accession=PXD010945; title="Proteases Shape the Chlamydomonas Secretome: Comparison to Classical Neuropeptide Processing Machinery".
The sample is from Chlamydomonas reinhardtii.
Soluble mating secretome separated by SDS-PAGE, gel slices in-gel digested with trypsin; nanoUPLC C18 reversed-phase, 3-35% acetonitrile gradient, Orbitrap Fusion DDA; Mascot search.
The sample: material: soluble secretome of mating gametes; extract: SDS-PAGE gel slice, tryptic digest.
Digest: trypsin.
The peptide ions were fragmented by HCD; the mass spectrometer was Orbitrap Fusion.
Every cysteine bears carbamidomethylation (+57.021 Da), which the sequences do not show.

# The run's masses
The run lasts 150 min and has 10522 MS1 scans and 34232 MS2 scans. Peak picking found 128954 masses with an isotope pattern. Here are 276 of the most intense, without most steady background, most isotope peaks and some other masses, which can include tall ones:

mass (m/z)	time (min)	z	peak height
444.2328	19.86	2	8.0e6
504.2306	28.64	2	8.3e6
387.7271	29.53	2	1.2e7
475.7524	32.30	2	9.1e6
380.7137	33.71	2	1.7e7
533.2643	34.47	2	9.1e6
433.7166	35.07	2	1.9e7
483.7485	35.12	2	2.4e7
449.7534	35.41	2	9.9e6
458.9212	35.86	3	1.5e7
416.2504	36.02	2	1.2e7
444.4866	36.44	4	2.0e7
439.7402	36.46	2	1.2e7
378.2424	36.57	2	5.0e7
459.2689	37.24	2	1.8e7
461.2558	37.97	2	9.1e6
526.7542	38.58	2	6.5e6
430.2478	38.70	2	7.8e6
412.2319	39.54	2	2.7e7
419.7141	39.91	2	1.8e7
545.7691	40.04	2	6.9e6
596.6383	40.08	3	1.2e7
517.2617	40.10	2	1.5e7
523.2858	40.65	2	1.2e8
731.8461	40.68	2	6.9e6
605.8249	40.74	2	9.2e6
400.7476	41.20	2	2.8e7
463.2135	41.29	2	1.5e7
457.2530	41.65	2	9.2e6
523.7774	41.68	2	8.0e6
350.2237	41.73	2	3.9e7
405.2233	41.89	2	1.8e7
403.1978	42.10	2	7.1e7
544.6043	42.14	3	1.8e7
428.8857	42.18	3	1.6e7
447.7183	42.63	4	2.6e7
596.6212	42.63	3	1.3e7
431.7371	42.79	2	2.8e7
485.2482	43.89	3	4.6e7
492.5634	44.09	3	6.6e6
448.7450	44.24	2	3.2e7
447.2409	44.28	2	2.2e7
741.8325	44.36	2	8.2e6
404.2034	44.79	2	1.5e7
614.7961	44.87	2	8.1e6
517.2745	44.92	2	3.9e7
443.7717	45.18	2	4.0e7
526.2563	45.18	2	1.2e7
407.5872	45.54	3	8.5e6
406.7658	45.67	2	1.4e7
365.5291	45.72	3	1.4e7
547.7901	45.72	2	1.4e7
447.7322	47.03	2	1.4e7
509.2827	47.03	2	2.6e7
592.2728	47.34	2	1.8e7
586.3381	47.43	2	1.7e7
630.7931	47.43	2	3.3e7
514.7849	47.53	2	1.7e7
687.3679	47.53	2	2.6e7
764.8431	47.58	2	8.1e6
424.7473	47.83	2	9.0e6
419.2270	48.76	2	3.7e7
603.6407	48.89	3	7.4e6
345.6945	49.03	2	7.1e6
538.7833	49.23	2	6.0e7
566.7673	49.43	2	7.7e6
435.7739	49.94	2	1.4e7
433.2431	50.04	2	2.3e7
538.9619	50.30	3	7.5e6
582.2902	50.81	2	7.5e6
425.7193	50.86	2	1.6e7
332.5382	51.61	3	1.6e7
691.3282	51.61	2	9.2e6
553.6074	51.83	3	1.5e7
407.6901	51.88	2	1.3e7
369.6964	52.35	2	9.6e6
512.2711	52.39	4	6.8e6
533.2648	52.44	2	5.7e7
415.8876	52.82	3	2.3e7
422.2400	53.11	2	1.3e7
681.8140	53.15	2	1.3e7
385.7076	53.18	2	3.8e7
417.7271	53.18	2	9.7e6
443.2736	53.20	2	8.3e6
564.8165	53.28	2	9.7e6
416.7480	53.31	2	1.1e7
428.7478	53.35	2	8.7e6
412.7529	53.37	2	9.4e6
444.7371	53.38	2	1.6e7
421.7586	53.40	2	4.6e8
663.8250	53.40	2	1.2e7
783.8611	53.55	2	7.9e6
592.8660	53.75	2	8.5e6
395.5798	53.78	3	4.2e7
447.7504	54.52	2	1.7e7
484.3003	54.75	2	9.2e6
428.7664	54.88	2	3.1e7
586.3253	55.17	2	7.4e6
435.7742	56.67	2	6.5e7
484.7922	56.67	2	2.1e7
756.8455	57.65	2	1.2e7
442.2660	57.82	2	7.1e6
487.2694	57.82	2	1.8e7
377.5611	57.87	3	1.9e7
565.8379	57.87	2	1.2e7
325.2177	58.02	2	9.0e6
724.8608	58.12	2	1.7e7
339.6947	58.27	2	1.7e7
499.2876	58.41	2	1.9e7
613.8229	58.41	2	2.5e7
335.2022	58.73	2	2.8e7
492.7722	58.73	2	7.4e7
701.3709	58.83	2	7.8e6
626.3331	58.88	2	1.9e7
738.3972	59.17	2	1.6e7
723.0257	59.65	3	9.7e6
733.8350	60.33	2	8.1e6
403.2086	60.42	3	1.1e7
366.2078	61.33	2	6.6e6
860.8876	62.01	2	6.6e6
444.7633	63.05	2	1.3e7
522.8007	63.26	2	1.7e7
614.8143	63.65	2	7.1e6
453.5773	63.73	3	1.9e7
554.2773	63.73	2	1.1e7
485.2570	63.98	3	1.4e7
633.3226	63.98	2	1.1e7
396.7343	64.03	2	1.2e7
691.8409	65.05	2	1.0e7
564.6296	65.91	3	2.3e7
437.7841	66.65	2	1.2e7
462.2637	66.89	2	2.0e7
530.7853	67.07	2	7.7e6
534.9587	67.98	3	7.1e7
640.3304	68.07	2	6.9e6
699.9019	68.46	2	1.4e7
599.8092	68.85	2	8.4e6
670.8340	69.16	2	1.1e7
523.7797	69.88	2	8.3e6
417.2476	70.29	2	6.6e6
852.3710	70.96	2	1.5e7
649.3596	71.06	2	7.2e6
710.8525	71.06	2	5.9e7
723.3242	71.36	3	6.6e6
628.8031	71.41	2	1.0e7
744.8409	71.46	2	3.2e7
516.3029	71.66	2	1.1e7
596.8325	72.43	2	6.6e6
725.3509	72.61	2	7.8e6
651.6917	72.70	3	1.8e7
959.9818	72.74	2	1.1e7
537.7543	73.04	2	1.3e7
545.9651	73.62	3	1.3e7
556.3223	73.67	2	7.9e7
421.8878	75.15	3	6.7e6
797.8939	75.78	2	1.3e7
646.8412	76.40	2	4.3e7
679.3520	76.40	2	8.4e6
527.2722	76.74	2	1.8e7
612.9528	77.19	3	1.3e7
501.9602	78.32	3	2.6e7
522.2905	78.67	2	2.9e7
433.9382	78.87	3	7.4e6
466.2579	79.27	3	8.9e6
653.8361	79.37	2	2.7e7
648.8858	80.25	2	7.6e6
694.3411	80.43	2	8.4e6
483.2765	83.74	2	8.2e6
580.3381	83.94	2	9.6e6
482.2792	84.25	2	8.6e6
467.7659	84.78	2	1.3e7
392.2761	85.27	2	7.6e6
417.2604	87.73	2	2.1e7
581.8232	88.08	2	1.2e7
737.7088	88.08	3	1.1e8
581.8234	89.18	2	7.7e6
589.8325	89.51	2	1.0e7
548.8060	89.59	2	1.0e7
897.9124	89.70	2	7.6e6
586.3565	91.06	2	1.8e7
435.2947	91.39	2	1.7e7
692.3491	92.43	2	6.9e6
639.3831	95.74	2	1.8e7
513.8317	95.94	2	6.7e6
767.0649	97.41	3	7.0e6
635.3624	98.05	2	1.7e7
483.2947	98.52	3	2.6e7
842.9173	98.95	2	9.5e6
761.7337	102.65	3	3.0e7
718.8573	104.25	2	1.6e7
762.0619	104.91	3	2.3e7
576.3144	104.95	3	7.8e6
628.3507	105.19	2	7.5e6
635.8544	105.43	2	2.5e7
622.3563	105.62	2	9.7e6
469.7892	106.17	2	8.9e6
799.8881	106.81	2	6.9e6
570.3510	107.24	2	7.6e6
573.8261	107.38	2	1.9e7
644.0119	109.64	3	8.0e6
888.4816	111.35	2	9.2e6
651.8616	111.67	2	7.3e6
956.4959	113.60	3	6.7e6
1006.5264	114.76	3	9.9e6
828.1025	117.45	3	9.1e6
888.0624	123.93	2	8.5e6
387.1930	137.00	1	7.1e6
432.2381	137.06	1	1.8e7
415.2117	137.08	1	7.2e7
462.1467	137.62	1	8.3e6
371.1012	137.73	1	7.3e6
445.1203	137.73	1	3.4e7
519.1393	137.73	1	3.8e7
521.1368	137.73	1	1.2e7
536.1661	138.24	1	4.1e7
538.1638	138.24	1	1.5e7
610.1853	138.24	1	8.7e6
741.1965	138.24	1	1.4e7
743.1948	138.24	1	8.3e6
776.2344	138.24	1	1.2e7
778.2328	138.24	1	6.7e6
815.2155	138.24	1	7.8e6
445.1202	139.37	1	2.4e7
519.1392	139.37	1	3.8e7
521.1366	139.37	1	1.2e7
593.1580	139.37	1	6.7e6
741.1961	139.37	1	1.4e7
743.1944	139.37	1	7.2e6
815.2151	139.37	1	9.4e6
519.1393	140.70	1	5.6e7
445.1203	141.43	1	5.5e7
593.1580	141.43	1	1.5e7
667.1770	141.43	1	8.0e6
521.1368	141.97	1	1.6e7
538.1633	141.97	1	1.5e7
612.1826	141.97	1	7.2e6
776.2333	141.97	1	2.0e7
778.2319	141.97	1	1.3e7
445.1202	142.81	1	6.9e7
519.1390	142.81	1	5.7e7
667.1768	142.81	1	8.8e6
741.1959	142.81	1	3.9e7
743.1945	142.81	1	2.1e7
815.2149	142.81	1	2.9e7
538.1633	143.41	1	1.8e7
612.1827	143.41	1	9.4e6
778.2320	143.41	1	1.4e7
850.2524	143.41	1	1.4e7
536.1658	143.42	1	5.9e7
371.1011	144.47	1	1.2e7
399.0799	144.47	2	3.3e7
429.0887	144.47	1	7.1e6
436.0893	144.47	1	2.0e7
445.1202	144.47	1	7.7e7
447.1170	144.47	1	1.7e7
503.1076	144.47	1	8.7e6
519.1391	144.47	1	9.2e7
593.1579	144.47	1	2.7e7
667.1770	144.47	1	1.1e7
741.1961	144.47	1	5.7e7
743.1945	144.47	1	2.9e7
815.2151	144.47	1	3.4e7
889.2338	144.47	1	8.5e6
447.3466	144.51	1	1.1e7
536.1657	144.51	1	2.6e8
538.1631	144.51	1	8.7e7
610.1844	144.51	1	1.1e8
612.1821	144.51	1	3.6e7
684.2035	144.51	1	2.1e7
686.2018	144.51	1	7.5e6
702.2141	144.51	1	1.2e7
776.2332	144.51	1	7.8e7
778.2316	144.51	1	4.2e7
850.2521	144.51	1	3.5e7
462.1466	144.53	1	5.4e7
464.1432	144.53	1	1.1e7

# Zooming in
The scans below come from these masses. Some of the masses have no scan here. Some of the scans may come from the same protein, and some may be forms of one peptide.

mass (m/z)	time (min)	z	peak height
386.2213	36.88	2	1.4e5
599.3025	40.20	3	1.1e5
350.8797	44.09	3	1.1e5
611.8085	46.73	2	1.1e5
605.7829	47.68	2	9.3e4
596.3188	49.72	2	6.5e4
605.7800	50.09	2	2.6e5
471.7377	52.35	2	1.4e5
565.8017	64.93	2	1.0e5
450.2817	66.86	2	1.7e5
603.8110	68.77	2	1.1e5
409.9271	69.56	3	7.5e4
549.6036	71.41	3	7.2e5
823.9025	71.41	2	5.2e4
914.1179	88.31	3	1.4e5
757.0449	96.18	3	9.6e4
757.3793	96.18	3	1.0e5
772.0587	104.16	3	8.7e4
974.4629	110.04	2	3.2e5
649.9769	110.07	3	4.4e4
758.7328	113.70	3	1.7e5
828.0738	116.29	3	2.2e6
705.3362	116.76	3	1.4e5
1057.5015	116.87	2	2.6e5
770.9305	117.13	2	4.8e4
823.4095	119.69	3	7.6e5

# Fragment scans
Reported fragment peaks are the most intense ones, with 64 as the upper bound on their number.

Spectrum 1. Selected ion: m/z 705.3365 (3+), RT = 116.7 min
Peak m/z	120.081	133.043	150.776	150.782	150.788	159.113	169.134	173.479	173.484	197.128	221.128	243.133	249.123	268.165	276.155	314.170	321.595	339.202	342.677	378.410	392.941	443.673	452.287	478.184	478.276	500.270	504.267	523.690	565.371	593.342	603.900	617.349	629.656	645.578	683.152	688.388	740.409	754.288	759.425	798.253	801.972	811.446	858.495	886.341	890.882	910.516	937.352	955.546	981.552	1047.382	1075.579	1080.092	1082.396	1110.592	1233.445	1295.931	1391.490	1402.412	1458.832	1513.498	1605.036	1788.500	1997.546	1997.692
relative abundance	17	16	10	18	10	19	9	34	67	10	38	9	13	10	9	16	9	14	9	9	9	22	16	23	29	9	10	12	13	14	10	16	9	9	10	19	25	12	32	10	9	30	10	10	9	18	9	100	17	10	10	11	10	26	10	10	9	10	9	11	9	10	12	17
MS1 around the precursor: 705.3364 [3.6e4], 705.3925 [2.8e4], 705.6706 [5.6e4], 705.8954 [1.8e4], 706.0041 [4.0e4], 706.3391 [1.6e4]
Explained peaks: imm F (120.081); imm C(cam) (133.043); a2+ (221.128); b2+ (249.123); internal PVA (268.165); y2+ (276.155); internal PVAA (339.202); internal PVAAL (452.287); y9++ (478.276); y4+ (504.267); internal PVAALI (565.371); y5+ (617.349); y6+ (688.388); b6-H2O+ (754.288); y7+ (759.425); y8+ (858.495); b7+ (886.341); y9+ (955.546)
Assignment: TFTDCFNCLPVAALIDEK (99%)
From: Serine/threonine-protein phosphatase (CHLRE_06g292550v5, Q9XGU3)

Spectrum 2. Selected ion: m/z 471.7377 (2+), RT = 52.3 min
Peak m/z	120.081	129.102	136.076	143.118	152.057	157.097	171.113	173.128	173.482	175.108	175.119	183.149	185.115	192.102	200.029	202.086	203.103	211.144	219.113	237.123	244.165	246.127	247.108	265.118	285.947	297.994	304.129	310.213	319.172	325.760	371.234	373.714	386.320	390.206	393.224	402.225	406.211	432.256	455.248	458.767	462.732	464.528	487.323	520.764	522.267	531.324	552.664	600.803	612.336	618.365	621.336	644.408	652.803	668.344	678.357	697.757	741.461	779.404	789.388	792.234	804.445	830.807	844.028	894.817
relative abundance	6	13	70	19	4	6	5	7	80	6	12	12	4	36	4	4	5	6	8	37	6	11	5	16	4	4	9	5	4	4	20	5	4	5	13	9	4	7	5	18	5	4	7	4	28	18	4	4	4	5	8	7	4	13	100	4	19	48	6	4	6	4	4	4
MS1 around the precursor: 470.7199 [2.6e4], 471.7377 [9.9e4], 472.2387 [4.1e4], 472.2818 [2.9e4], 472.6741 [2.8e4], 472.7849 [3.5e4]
Explained peaks: imm F (120.081); internal GV-CO (129.102); imm Y (136.076); internal GV (157.097); y1+ (175.119); internal FA (219.113); a2+ (237.123); b2-H2O+ (247.108); b2+ (265.118); b3-H2O+ (304.129); y7++ (390.206); y3+ (393.224); parent-H2O++ (462.732); y4+ (522.267); y5+ (621.336); y6+ (678.357); y7+ (779.404)
Assignment: YTGVEFAR (99%)
From: Uridine kinase (CHLRE_16g681850v5, A0A2K3CV13)
Likely interfering peptide: TTPLVISGR [z=2] - b2+ (203.103); y3+ (319.172); y4+ (432.256); y5+ (531.324); y6+ (644.408); y7+ (741.461)

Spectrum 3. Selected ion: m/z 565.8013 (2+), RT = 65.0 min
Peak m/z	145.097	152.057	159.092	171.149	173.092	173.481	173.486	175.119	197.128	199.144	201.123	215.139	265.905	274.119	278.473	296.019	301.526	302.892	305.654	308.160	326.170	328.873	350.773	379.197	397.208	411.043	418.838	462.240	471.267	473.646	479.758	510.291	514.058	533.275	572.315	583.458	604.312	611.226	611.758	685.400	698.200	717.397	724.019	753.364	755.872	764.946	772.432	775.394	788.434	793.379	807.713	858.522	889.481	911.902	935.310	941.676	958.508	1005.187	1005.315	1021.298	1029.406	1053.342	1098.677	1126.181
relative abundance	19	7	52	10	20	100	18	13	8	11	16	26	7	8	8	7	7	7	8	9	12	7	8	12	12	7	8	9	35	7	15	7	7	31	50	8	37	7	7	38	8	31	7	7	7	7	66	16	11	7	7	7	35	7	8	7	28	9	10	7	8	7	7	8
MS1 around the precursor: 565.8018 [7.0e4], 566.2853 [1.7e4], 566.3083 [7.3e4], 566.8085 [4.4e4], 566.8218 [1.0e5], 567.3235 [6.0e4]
Explained peaks: a2+ (145.097); imm W (159.092); b2+ (173.092); y1+ (175.119); y4+ (471.267); y8++ (479.758); y5+ (572.315); y6+ (685.400); y7+ (772.432); y8+ (958.508)
Assignment: TAWSLTPAQR (99%)
From: Uncharacterized protein (CHLRE_11g479250v5, A0A2K3D8J9)
Likely interfering peptide: EITALAPSAMK [z=2] - y5+ (533.275); y6+ (604.312); y7+ (717.397); y8+ (788.434); y9+ (889.481)

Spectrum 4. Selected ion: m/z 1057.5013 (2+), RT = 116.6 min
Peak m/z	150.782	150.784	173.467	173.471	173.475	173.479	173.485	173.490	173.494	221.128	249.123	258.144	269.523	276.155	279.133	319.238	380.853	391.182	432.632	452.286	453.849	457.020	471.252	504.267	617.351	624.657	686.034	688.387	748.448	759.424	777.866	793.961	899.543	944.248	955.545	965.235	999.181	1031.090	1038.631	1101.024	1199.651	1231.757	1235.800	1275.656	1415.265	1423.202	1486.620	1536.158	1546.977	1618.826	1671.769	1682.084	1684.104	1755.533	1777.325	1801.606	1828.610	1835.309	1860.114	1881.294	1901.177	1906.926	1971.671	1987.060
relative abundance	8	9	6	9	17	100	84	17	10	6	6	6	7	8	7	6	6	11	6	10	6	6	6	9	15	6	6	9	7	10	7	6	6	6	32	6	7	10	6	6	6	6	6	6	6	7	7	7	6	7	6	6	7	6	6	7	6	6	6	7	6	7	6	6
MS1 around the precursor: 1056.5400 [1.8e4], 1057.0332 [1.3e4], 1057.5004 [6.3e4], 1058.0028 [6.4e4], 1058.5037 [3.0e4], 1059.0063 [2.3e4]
The same neutral mass as scan 1, at another charge and at about the same time. The peaks in common include that scan's b2+, y2+, y4+, y5+, y6+, y7+ and y9+.
Explained peaks: a2+ (221.128); b2+ (249.123); y2-H2O+ (258.144); y2+ (276.155); y3+ (391.182); y4+ (504.267); y5+ (617.351); y6+ (688.387); y7+ (759.424); y9+ (955.545)
Assignment: TFTDCFNCLPVAALIDEK (90%)
From: Serine/threonine-protein phosphatase (CHLRE_06g292550v5, Q9XGU3)

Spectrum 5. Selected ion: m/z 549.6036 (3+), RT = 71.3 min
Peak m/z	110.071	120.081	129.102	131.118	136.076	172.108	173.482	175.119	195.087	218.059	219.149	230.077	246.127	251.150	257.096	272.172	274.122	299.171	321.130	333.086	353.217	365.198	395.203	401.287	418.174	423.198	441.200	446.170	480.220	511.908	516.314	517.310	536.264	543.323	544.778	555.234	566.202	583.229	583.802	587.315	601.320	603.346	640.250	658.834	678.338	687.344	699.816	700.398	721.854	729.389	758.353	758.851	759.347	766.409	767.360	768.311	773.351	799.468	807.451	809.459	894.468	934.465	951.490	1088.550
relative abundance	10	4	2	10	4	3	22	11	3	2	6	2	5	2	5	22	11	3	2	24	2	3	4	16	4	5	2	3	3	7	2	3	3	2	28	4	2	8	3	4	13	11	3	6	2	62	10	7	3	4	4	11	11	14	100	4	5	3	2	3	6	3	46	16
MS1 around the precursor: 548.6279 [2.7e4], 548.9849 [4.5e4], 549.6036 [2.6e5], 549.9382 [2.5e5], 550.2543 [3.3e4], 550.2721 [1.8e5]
Explained peaks: imm H (110.071); imm Y (136.076); y1+ (175.119); internal HG (195.087); internal CG (218.059); a2+ (246.127); internal IH (251.150); b2+ (274.122); internal CGD (333.086); y3+ (401.287); a4+ (418.174); internal GDIH (423.198); b8++ (441.200); b4+ (446.170); y13+++ (511.908); y4+ (516.314); y9-NH3++ (536.264); y9++ (544.778); y10++ (601.320); y5+ (603.346); y11++ (658.834); y12-H2O++ (678.338); y12++ (687.344); y13-H2O++ (758.353); y13-NH3++ (758.851); y13-NH3++ isotope (759.347); y6+ (766.409); y13++ (767.360); y7+ (894.468); y8-NH3+ (934.465); y8+ (951.490); y9+ (1088.550)
Assignment: ICGDIHGQYSDLLR (99%)
From: Serine/threonine-protein phosphatase (CHLRE_06g292550v5, Q9XGU3)
Likely interfering peptide: QAVVISIDPR [z=2] - y2+ (272.172); b3+ (299.171); y5+ (587.315); y6+ (700.398); y7+ (799.468)

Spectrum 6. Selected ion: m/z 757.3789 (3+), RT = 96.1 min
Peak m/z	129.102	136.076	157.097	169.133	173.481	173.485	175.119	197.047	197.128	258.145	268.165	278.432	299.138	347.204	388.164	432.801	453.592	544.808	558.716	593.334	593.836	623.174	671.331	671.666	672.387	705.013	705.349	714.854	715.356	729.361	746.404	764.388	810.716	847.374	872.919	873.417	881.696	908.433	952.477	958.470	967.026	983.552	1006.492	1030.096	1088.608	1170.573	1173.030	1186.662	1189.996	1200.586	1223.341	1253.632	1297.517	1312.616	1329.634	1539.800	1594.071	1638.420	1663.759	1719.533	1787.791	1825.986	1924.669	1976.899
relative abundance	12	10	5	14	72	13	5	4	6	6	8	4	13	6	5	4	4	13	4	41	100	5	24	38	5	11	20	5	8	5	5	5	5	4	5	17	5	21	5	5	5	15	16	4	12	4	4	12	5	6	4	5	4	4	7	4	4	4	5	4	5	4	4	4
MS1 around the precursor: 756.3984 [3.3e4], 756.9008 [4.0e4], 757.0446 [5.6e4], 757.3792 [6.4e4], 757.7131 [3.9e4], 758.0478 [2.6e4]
Explained peaks: a2+ (129.102); b2+ (157.097); y1+ (175.119); b3+ (258.145); y3+ (347.204); y19+++ (671.331); y19+++ isotope (671.666); y20+++ (705.013); y20+++ isotope (705.349); y13++ (714.854); y13++ isotope (715.356); y14++ (764.388); y16++ (872.919); y16++ isotope (873.417); y17++ (908.433); y9+ (952.477); y19++ (1006.492); y11+ (1200.586); y12-NH3+ (1312.616); y12+ (1329.634)
Assignment: GVTPVAGCVVEFTGGPHAWATR with an M+1 precursor (99%)
From: Inositol-1-monophosphatase (INM1, A8I3J5)

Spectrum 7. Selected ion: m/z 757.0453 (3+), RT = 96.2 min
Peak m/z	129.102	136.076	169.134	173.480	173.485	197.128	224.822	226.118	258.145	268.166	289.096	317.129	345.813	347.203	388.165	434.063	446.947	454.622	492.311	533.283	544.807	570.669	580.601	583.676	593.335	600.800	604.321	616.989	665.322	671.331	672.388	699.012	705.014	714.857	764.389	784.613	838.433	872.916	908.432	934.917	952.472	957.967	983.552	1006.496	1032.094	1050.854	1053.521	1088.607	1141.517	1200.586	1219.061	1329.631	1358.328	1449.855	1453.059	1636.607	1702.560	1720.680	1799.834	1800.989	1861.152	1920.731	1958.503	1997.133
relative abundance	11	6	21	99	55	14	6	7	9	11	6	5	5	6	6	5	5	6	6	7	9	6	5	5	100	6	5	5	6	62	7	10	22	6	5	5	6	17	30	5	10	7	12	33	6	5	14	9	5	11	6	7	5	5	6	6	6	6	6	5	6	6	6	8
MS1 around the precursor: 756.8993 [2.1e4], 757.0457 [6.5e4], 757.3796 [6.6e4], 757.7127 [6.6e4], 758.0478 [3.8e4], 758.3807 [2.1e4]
Explained peaks: a2+ (129.102); b3+ (258.145); internal PVA (268.166); internal AGC (289.096); internal GCV (317.129); y3+ (347.203); internal VAGC (388.165); y4+ (533.283); y11++ (600.800); y5+ (604.321); y12++ (665.322); y19+++ (671.331); y20+++ (705.014); y13++ (714.857); y14++ (764.389); y7+ (838.433); y16++ (872.916); y17++ (908.432); y9+ (952.472); y18++ (957.967); y19++ (1006.496); y10+ (1053.521); y11+ (1200.586); y12+ (1329.631)
Assignment: GVTPVAGCVVEFTGGPHAWATR (99%)
From: Inositol-1-monophosphatase (INM1, A8I3J5)

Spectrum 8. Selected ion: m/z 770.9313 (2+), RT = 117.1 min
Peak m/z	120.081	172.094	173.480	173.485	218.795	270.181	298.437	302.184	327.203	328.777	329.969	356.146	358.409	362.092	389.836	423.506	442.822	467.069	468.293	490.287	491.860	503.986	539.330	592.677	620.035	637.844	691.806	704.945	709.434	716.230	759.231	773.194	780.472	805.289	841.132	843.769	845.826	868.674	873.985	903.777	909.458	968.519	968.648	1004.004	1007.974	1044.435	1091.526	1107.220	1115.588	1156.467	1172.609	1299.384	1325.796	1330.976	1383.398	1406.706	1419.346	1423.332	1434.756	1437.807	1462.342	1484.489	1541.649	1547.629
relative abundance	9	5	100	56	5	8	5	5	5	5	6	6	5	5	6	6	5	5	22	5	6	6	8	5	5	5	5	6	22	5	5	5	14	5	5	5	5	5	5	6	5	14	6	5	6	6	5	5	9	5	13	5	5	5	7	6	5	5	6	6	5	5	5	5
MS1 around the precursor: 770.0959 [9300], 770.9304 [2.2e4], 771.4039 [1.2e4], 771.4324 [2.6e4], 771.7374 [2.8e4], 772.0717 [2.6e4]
Explained peaks: imm F (120.081); b3+ (270.181); y9+ (968.519); y10+ (1115.588); y11+ (1172.609)
Assignment: VGIVGFGTFGQFLAK (90%)
From: Uncharacterized protein (CHLRE_06g278350v5, A8J1W1)
Likely interfering peptide: MATLGLDQTPEEFVAGLAPPVR [z=3] - y4+ (468.293); y5+ (539.330); y7+ (709.434); y8+ (780.472)

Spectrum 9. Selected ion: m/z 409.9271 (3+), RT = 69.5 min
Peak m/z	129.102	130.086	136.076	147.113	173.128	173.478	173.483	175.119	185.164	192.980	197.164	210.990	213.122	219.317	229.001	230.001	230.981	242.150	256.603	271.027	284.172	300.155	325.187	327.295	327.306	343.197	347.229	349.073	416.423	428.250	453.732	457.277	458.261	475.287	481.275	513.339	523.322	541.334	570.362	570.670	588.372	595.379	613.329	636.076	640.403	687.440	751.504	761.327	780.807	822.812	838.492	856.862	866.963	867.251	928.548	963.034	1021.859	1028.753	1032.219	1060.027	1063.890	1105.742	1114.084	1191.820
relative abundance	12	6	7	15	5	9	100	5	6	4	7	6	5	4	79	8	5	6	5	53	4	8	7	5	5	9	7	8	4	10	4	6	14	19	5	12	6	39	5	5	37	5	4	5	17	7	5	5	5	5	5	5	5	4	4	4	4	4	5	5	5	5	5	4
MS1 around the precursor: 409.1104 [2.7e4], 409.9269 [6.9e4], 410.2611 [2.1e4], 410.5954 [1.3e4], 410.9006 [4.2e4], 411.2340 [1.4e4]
Explained peaks: y1-H2O+ (129.102); y1-NH3+ (130.086); y1+ (147.113); internal LGE (300.155); internal IQT-H2O (325.187); internal IQT (343.197); y3+ (347.229); b4+ (428.250); y4-H2O+ (457.277); y4-NH3+ (458.261); y4+ (475.287); a5+ (513.339); b5-H2O+ (523.322); b5+ (541.334); y5-H2O+ (570.362); y5+ (588.372); b6+ (640.403); y6+ (687.440)
Assignment: KLGELVIQTVK (99%)
From: Uncharacterized protein (CHLRE_11g479250v5, A0A2K3D8J9)

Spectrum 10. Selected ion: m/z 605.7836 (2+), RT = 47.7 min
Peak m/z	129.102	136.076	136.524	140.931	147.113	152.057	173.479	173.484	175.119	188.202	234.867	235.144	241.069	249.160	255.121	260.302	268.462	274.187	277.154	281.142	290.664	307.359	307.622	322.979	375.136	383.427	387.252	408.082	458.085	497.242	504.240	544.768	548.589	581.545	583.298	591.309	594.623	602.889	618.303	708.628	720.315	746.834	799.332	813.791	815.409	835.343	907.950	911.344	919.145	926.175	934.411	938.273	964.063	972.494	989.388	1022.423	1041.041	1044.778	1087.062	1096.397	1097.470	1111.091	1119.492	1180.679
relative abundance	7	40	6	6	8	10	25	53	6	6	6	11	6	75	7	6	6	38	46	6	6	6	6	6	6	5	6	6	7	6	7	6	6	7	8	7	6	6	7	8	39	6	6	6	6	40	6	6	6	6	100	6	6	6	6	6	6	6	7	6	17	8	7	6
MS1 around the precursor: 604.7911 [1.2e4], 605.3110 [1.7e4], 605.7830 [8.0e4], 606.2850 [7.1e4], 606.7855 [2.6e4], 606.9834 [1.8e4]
Explained peaks: imm Y (136.076); y1+ (175.119); a2+ (249.160); y2+ (274.187); b2+ (277.154); y4+ (504.240); y6+ (720.315); y7+ (835.343); y8+ (934.411); y9+ (1097.470)
Assignment: IYVDTDDDVR (99%)
From: Uridine kinase (CHLRE_16g681850v5, A0A2K3CV13)

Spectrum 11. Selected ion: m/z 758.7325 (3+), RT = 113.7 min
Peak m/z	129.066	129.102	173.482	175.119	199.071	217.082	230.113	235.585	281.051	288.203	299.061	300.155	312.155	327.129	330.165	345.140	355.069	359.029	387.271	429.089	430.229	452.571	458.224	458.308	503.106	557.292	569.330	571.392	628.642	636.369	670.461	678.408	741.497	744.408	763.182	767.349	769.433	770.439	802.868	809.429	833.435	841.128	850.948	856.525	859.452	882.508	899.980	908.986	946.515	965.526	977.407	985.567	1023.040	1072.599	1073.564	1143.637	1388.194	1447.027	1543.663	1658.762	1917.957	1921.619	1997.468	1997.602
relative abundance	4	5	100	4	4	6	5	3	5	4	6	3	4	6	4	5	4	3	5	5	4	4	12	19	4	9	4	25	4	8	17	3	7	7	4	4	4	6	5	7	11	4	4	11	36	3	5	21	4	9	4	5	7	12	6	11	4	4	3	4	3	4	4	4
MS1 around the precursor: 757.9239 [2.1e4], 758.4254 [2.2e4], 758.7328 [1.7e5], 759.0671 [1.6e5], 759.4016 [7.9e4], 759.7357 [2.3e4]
Explained peaks: b2+ (129.066); y1+ (175.119); internal TD-H2O (199.071); internal TD (217.082); b3+ (230.113); y2+ (288.203); internal TDL-H2O (312.155); b4-H2O+ (327.129); internal TDL (330.165); b4+ (345.140); y3+ (387.271); a5+ (430.229); b5+ (458.224); y4+ (458.308); b6+ (557.292); y5+ (571.392); y12++ (636.369); y6+ (670.461); y7+ (741.497); y14++ (744.408); b15++ (767.349); b16++ (802.868); y8+ (856.525); y16++ (859.452); y17-H2O++ (899.980); y17++ (908.986); y18++ (965.526); y9+ (985.567); y19++ (1023.040); y10+ (1072.599); y20++ (1073.564); y11+ (1143.637)
Assignment: GATDLVTETDKASEDAVLAVLR (99%)
From: Inositol-1-monophosphatase (INM1, A8I3J5)

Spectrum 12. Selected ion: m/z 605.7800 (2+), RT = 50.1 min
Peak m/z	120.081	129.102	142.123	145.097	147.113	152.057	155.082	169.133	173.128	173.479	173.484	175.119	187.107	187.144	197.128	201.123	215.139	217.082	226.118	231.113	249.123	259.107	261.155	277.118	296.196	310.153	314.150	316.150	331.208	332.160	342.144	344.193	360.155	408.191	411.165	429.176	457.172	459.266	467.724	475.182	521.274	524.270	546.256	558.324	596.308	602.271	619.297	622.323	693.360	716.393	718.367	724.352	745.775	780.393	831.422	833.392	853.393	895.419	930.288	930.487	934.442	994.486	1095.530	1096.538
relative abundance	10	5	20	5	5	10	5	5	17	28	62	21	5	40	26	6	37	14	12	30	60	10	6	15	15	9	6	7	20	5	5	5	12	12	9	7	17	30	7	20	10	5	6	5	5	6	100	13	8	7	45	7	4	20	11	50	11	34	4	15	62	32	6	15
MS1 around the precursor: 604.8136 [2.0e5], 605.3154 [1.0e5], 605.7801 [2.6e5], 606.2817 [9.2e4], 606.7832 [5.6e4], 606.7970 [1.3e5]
Explained peaks: imm F (120.081); y1+ (175.119); internal TD (217.082); a2+ (249.123); b2-H2O+ (259.107); b2+ (277.118); y5++ (310.153); internal TDV (316.150); y3+ (331.208); b3-H2O+ (360.155); y7-H2O++ (408.191); y4+ (459.266); y8++ (467.724); b4-H2O+ (475.182); y5-NH3+ (602.271); y5+ (619.297); y6+ (718.367); y7+ (833.392); y8+ (934.442)
Assignment: EFTDVCQGVR (99%)
From: Inositol-1-monophosphatase (INM1, A8I3J5)
Likely interfering peptide: ITVDSATLM[+15.9949]NK [z=2] - y1+ (147.113); b2+ (215.139); y2+ (261.155); y4+ (521.274); y5+ (622.323); y6+ (693.360); y7+ (780.393); y8+ (895.419); y9+ (994.486); y10+ (1095.530)

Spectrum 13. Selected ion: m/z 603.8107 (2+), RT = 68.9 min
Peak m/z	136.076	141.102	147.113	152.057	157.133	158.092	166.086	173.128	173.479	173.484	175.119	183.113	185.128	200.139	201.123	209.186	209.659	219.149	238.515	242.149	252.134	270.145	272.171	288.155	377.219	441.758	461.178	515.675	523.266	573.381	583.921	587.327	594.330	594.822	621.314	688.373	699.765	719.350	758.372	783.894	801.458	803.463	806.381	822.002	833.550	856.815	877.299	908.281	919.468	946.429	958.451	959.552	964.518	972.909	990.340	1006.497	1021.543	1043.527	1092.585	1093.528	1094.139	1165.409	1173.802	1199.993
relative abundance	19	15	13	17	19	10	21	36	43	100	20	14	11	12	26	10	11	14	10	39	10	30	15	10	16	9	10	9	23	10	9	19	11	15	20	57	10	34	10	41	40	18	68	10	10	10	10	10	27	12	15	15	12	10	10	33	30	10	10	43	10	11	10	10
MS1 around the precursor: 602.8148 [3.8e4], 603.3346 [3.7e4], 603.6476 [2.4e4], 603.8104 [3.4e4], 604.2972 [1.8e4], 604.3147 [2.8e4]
Explained peaks: y1-NH3+ (158.092); a2+ (173.128); y1+ (175.119); b2-H2O+ (183.113); b2+ (201.123); b3-H2O+ (270.145); b3+ (288.155); y6+ (719.350); y7+ (806.381); y8+ (919.468); y9+ (1006.497); y10+ (1093.528)
Assignment: ISSLSGMENLR (99%)
From: Dynein axonemal light chain 1 (LC1, Q9XHH2)

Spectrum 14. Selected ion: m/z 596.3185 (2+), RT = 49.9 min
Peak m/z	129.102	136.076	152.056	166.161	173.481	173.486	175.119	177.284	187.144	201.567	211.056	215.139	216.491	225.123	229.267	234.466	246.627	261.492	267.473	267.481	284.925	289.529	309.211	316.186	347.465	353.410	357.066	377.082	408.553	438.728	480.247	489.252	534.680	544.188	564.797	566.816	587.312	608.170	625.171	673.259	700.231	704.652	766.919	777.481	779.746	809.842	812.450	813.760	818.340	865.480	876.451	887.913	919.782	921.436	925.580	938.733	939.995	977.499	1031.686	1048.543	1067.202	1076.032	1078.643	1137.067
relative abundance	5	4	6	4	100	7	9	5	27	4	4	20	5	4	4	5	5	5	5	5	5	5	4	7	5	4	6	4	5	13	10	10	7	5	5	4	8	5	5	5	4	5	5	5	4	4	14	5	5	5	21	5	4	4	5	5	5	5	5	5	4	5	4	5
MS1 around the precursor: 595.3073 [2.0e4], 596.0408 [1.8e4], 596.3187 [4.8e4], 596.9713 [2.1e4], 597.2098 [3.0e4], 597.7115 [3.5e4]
Explained peaks: y1-H2O+ (129.102); a2+ (187.144); b2+ (215.139); b3+ (316.186); y8++ (438.728); y9-H2O++ (480.247); y9++ (489.252); parent-H2O++ (587.312); y8-CH4SO+ (812.450); y8+ (876.451); y9+ (977.499)
Assignment: TLTPTEM[+15.9949]ALAK (60%)
From: Uridine kinase (CHLRE_16g681850v5, A0A2K3CV13), if the peptide is right

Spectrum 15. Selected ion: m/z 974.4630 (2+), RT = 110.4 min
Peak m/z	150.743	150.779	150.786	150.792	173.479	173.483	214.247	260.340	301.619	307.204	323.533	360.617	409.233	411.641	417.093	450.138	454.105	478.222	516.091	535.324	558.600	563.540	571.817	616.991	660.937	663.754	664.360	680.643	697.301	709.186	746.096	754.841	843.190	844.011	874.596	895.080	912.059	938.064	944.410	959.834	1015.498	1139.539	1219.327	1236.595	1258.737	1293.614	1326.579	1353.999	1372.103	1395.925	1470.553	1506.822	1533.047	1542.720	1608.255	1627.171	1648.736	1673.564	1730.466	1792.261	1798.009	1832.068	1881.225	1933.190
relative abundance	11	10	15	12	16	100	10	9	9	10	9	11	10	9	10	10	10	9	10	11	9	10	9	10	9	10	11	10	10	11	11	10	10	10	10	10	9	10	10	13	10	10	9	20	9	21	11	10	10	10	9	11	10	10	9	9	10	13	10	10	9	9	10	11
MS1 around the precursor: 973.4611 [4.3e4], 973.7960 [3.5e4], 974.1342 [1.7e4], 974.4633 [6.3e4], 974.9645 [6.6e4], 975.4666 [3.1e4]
Explained peaks: y4+ (535.324); y5+ (664.360); y9+ (1139.539); y10+ (1236.595); y11+ (1293.614)
Assignment: GVSYTFGPDCVTEFLQK (90%)
From: Serine/threonine-protein phosphatase (CHLRE_06g292550v5, Q9XGU3)

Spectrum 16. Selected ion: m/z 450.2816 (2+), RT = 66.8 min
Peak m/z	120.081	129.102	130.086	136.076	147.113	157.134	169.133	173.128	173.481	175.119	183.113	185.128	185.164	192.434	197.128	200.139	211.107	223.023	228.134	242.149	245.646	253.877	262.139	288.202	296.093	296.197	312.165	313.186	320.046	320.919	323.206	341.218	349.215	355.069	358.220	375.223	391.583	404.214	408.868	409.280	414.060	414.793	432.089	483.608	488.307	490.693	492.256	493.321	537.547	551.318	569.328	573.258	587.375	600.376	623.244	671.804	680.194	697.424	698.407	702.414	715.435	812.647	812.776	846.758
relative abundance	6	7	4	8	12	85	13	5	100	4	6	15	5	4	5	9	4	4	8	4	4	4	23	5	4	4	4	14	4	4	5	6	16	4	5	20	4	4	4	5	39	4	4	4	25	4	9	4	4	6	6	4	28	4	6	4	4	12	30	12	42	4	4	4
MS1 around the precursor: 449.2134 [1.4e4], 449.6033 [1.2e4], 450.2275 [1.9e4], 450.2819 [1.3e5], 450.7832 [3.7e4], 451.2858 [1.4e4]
Explained peaks: y1-H2O+ (129.102); y1-NH3+ (130.086); y1+ (147.113); a2+ (157.134); b2+ (185.128); internal QV-CO (200.139); internal QV (228.134); internal IQ (242.149); y2+ (262.139); b3+ (313.186); internal IQV (341.218); y6-H2O++ (349.215); y6++ (358.220); y3+ (375.223); y4+ (488.307); y5+ (587.375); y6-H2O+ (697.424); y6-NH3+ (698.407); y6+ (715.435)
Assignment: AIQVLLDK (98%)
From: Uridine kinase (CHLRE_16g681850v5, A0A2K3CV13)

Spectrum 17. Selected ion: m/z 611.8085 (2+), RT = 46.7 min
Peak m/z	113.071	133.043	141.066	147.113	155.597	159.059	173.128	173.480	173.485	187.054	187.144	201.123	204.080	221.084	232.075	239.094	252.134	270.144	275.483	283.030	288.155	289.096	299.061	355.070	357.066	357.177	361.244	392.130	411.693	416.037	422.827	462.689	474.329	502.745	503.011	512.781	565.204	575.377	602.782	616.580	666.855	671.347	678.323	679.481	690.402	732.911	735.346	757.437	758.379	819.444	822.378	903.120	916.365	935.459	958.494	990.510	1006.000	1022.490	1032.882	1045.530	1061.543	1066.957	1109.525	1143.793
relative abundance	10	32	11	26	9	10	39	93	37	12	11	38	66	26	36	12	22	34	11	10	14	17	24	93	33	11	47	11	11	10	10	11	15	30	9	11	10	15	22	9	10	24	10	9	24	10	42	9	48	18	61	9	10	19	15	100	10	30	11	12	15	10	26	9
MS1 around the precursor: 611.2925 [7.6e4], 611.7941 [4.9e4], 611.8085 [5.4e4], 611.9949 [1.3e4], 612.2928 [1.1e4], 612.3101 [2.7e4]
Relative to scan 13, the neutral mass is about 16.00 Da heavier. The peaks in common include that scan's b2+ and b3+. Moved by the same mass: scan 13's y6+ to 735.346, y7+ to 822.378, y8+ to 935.459, y9+ to 1022.490, y10+ to 1109.525.
Explained peaks: a2+ (173.128); b2+ (201.123); b3-H2O+ (270.144); b3+ (288.155); internal ENL (357.177); y7++ (411.693); y9-H2O++ (502.745); y6-CH4SO+ (671.347); y5+ (678.323); y6+ (735.346); y7-CH4SO+ (758.379); y7+ (822.378); y8+ (935.459); y9-CH4SO+ (958.494); y9+ (1022.490); y10-CH4SO+ (1045.530); y10+ (1109.525)
Assignment: ISSLSGM[+15.9949]ENLR (99%)
From: Dynein axonemal light chain 1 (LC1, Q9XHH2)
Likely interfering peptide: CAGNEDTITLK [z=2] - y1+ (147.113); b2+ (232.075); b3+ (289.096); y3+ (361.244); y4+ (474.329); y5+ (575.377); y6+ (690.402); y7+ (819.444); y9+ (990.510); y10+ (1061.543)

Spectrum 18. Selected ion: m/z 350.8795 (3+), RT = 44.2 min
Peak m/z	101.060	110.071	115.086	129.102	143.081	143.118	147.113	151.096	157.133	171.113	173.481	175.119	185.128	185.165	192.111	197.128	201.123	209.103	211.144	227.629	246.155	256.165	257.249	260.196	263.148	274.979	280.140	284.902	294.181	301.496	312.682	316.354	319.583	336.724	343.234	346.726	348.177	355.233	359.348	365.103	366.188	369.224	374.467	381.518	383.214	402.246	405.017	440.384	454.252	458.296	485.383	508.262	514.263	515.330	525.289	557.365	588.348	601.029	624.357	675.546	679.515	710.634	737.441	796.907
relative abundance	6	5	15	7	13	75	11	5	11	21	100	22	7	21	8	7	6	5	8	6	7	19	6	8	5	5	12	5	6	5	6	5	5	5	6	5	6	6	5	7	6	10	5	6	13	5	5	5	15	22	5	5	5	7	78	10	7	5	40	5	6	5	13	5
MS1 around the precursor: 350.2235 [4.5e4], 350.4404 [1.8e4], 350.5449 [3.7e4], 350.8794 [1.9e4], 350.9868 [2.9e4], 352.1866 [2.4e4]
Explained peaks: imm H (110.071); internal AA-CO (115.086); internal AA (143.081); a2+ (143.118); internal AL-CO (157.133); b2+ (171.113); y1+ (175.119); internal AL (185.128); y3++ (192.111); internal AH (209.103); y4++ (227.629); y2+ (246.155); internal AAL (256.165); y5++ (263.148); internal AAH (280.140); y6++ (312.682); internal VAAL (355.233); y3-NH3+ (366.188); y7++ (369.224); y3+ (383.214); y4+ (454.252); y5-NH3+ (508.262); y5+ (525.289); y6+ (624.357); y7+ (737.441)
Assignment: AVAALVAAHAR with an M+1 precursor (99%)
From: Uncharacterized protein (CHLRE_11g479250v5, A0A2K3D8J9)

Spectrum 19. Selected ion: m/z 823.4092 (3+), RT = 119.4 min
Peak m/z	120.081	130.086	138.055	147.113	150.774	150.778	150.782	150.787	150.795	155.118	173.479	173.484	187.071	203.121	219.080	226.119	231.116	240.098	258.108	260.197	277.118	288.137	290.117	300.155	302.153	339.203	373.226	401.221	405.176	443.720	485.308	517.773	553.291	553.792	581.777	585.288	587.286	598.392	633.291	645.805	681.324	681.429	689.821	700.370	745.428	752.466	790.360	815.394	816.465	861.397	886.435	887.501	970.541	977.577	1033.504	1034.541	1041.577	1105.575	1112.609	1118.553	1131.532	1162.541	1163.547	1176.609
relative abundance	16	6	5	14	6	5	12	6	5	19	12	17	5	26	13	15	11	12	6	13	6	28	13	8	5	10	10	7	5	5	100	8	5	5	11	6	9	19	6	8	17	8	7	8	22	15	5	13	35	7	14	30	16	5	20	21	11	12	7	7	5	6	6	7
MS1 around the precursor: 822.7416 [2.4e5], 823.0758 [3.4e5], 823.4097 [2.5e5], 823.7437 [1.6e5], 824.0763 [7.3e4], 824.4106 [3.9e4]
Explained peaks: imm F (120.081); y11++ (517.773); y12++ (553.291); y12++ isotope (553.792); y11-CH4SO+ (970.541); y11+ (1034.541); y12-CH4SO+ (1041.577); y12+ (1105.575); y13-CH4SO+ (1112.609); y13+ (1176.609)
Assignment: GGMLSSQ[+0.9840]GVSPAFAAAASAM[+15.9949]AKAAAAR with an M+1 precursor (45%); or GGMLSSQGVSPAFAAAASAM[+15.9949]AKAAAAR with an M+2 precursor (10%)
The 1 Da shift has two readings: isotope or deamidation.
From: Protein kinase domain-containing protein (CHLRE_03g160900v5, A0A2K3DWD5), if the peptide is right

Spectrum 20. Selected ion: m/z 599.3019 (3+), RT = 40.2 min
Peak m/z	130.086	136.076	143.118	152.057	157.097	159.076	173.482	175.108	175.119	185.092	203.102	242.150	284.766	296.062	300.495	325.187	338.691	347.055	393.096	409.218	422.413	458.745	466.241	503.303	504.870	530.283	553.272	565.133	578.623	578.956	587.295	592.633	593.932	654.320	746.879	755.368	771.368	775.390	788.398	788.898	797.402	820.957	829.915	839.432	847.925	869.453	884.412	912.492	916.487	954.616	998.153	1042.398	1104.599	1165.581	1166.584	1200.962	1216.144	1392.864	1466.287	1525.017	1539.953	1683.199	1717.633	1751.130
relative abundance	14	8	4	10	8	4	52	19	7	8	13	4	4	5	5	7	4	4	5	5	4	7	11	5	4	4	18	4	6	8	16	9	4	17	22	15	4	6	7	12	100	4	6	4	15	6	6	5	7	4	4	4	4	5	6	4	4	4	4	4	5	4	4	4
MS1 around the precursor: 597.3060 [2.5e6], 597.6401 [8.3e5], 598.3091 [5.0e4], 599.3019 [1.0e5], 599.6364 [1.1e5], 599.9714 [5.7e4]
Explained peaks: imm Y (136.076); internal TG (159.076); a2+ (175.108); y1+ (175.119); b2-H2O+ (185.092); b2+ (203.102); y3+ (409.218); y4+ (466.241); y5+ (553.272); y6+ (654.320); y14++ (746.879); y7+ (755.368); y15-H2O++ (788.398); y15-H2O++ isotope (788.898); y15++ (797.402); y16++ (847.925); y8+ (884.412); b9+ (912.492); y11+ (1165.581); y11+ isotope (1166.584)
Assignment: TTTGNRPLAETTSGYAR (99%)
From: Uncharacterized protein (CHLRE_11g479250v5, A0A2K3D8J9)

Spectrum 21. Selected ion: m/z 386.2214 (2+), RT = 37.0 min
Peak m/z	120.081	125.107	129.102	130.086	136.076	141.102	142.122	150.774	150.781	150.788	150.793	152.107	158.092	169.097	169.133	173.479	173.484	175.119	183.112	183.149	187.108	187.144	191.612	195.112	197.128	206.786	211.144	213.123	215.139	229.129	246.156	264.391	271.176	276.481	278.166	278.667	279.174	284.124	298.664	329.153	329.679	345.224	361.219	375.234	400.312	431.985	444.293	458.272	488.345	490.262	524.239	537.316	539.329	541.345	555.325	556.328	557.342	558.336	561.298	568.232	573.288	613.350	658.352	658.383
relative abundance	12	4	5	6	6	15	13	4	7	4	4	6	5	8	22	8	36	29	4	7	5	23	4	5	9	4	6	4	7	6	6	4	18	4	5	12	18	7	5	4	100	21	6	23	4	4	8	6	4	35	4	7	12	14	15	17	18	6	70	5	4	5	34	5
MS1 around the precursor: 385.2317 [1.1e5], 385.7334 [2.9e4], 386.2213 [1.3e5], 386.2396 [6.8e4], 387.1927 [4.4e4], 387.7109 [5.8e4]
Explained peaks: y1-NH3+ (158.092); y1+ (175.119); a2+ (183.149); b2+ (211.144); internal PAD (284.124); y6++ (329.679); y3+ (375.234); y4+ (490.262); y5+ (561.298); y6+ (658.352)
Assignment: LPADISR (98%)
From: Uridine kinase (CHLRE_16g681850v5, A0A2K3CV13)

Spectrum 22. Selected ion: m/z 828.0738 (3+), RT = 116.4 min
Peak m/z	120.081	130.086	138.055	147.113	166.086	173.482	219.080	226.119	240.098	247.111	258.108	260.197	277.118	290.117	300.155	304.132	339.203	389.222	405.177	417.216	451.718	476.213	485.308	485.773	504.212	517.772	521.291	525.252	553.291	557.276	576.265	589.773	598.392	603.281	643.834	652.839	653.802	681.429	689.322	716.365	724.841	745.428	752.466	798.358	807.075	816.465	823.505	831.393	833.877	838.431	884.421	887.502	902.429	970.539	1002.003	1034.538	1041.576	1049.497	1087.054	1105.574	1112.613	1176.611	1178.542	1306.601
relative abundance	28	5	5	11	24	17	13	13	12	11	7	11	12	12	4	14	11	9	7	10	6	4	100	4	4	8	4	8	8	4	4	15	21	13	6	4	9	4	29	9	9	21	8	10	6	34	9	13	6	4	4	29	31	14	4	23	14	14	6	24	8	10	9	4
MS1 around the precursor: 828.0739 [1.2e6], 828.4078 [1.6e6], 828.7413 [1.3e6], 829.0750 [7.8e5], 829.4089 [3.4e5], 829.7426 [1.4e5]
Explained peaks: imm F (120.081); y11-CH4SO++ (485.773); y11++ (517.772); y12-CH4SO++ (521.291); y12++ (553.291); y11-CH4SO+ (970.539); y22-H2O++ (1002.003); y11+ (1034.538); y12-CH4SO+ (1041.576); y12+ (1105.574); y13-CH4SO+ (1112.613); y13+ (1176.611); b14+ (1306.601)
Assignment: GGM[+15.9949]LSSQGVSPAFAAAASAM[+15.9949]AKAAAAR (60%)
From: Protein kinase domain-containing protein (CHLRE_03g160900v5, A0A2K3DWD5), if the peptide is right

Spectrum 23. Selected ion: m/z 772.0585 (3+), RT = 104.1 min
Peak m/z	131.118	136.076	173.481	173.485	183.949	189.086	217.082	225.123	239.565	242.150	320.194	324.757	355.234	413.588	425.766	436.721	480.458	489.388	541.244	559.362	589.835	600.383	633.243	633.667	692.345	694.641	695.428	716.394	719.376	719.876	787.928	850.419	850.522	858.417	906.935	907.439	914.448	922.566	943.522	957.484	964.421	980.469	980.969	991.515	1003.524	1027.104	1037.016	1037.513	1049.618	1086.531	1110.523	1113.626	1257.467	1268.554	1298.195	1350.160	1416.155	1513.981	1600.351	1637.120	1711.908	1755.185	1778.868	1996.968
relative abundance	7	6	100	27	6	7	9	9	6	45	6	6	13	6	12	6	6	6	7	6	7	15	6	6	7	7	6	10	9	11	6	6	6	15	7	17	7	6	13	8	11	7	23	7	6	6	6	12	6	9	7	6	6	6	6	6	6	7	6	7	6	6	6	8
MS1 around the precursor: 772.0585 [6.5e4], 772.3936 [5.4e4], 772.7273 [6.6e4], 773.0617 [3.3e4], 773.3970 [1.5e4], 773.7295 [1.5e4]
Explained peaks: b2-NH3+ (225.123); b2+ (242.150); b3+ (355.234); y8++ (425.766); y12++ (589.835); y6+ (600.383); y15++ (719.376); y15++ isotope (719.876); y8+ (850.522); y18++ (906.935); b9-CH4SO+ (957.484); y19++ (980.469); y20++ (1037.016); y20++ isotope (1037.513); y11+ (1049.618)
Assignment: LQLFNNM[+15.9949]SGDEGAAHIAGLLAR (90%)
From: Uncharacterized protein (CHLRE_11g479250v5, A0A2K3D8J9)

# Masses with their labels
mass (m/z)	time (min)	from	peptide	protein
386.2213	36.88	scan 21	LPADISR	Uridine kinase (A0A2K3CV13)
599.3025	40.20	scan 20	TTTGNRPLAETTSGYAR	Uncharacterized protein (A0A2K3D8J9)
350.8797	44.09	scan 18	AVAALVAAHAR with an M+1 precursor	Uncharacterized protein (A0A2K3D8J9)
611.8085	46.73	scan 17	ISSLSGM[+15.9949]ENLR	LC1
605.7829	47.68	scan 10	IYVDTDDDVR	Uridine kinase (A0A2K3CV13)
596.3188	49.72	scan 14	TLTPTEM[+15.9949]ALAK (uncertain)	Uridine kinase (A0A2K3CV13), if the peptide is right
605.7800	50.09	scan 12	EFTDVCQGVR	INM1
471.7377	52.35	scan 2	YTGVEFAR	Uridine kinase (A0A2K3CV13)
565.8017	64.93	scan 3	TAWSLTPAQR	Uncharacterized protein (A0A2K3D8J9)
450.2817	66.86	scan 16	AIQVLLDK	Uridine kinase (A0A2K3CV13)
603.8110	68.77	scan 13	ISSLSGMENLR	LC1
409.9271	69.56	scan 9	KLGELVIQTVK	Uncharacterized protein (A0A2K3D8J9)
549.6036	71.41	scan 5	ICGDIHGQYSDLLR	Serine/threonine-protein phosphatase (Q9XGU3)
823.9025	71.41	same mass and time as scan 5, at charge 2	ICGDIHGQYSDLLR	Serine/threonine-protein phosphatase (Q9XGU3)
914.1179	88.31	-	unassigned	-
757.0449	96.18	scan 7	GVTPVAGCVVEFTGGPHAWATR	INM1
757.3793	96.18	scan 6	GVTPVAGCVVEFTGGPHAWATR with an M+1 precursor	INM1
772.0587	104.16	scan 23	LQLFNNM[+15.9949]SGDEGAAHIAGLLAR	Uncharacterized protein (A0A2K3D8J9)
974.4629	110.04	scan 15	GVSYTFGPDCVTEFLQK	Serine/threonine-protein phosphatase (Q9XGU3)
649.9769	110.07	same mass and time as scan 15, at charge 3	GVSYTFGPDCVTEFLQK	Serine/threonine-protein phosphatase (Q9XGU3)
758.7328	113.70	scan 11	GATDLVTETDKASEDAVLAVLR	INM1
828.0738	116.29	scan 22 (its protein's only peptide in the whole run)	GGM[+15.9949]LSSQGVSPAFAAAASAM[+15.9949]AKAAAAR (uncertain)	Protein kinase domain-containing protein (A0A2K3DWD5), if the peptide is right (rests on one peptide)
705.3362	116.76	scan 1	TFTDCFNCLPVAALIDEK	Serine/threonine-protein phosphatase (Q9XGU3)
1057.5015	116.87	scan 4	TFTDCFNCLPVAALIDEK	Serine/threonine-protein phosphatase (Q9XGU3)
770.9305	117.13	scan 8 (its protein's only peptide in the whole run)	VGIVGFGTFGQFLAK	Uncharacterized protein (A8J1W1) (rests on one peptide)
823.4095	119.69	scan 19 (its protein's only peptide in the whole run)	GGMLSSQ[+0.9840]GVSPAFAAAASAM[+15.9949]AKAAAAR with an M+1 precursor (only a guess)	Protein kinase domain-containing protein (A0A2K3DWD5), if the peptide is right (rests on one peptide)

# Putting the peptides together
- Scans 1, 4, 5 and 15: 3 peptides of Serine/threonine-protein phosphatase (CHLRE_06g292550v5, Q9XGU3). These scans cover residues 58-71, 148-165 and 219-235 of its 304 residues.
- Scans 2, 10, 16 and 21: 4 peptides of Uridine kinase (CHLRE_16g681850v5, A0A2K3CV13). These scans cover residues 162-171, 311-318, 364-370 and 389-396 of its 455 residues. Scan 14 may belong here too.
- Scans 3, 9, 18, 20 and 23: 5 peptides of Uncharacterized protein (CHLRE_11g479250v5, A0A2K3D8J9). These scans cover residues 2-11, 59-86, 260-281 and 397-407 of its 533 residues.
- Scans 6, 7, 11 and 12: 3 peptides of Inositol-1-monophosphatase (INM1, A8I3J5). These scans cover residues 84-105, 157-178 and 229-238 of its 340 residues.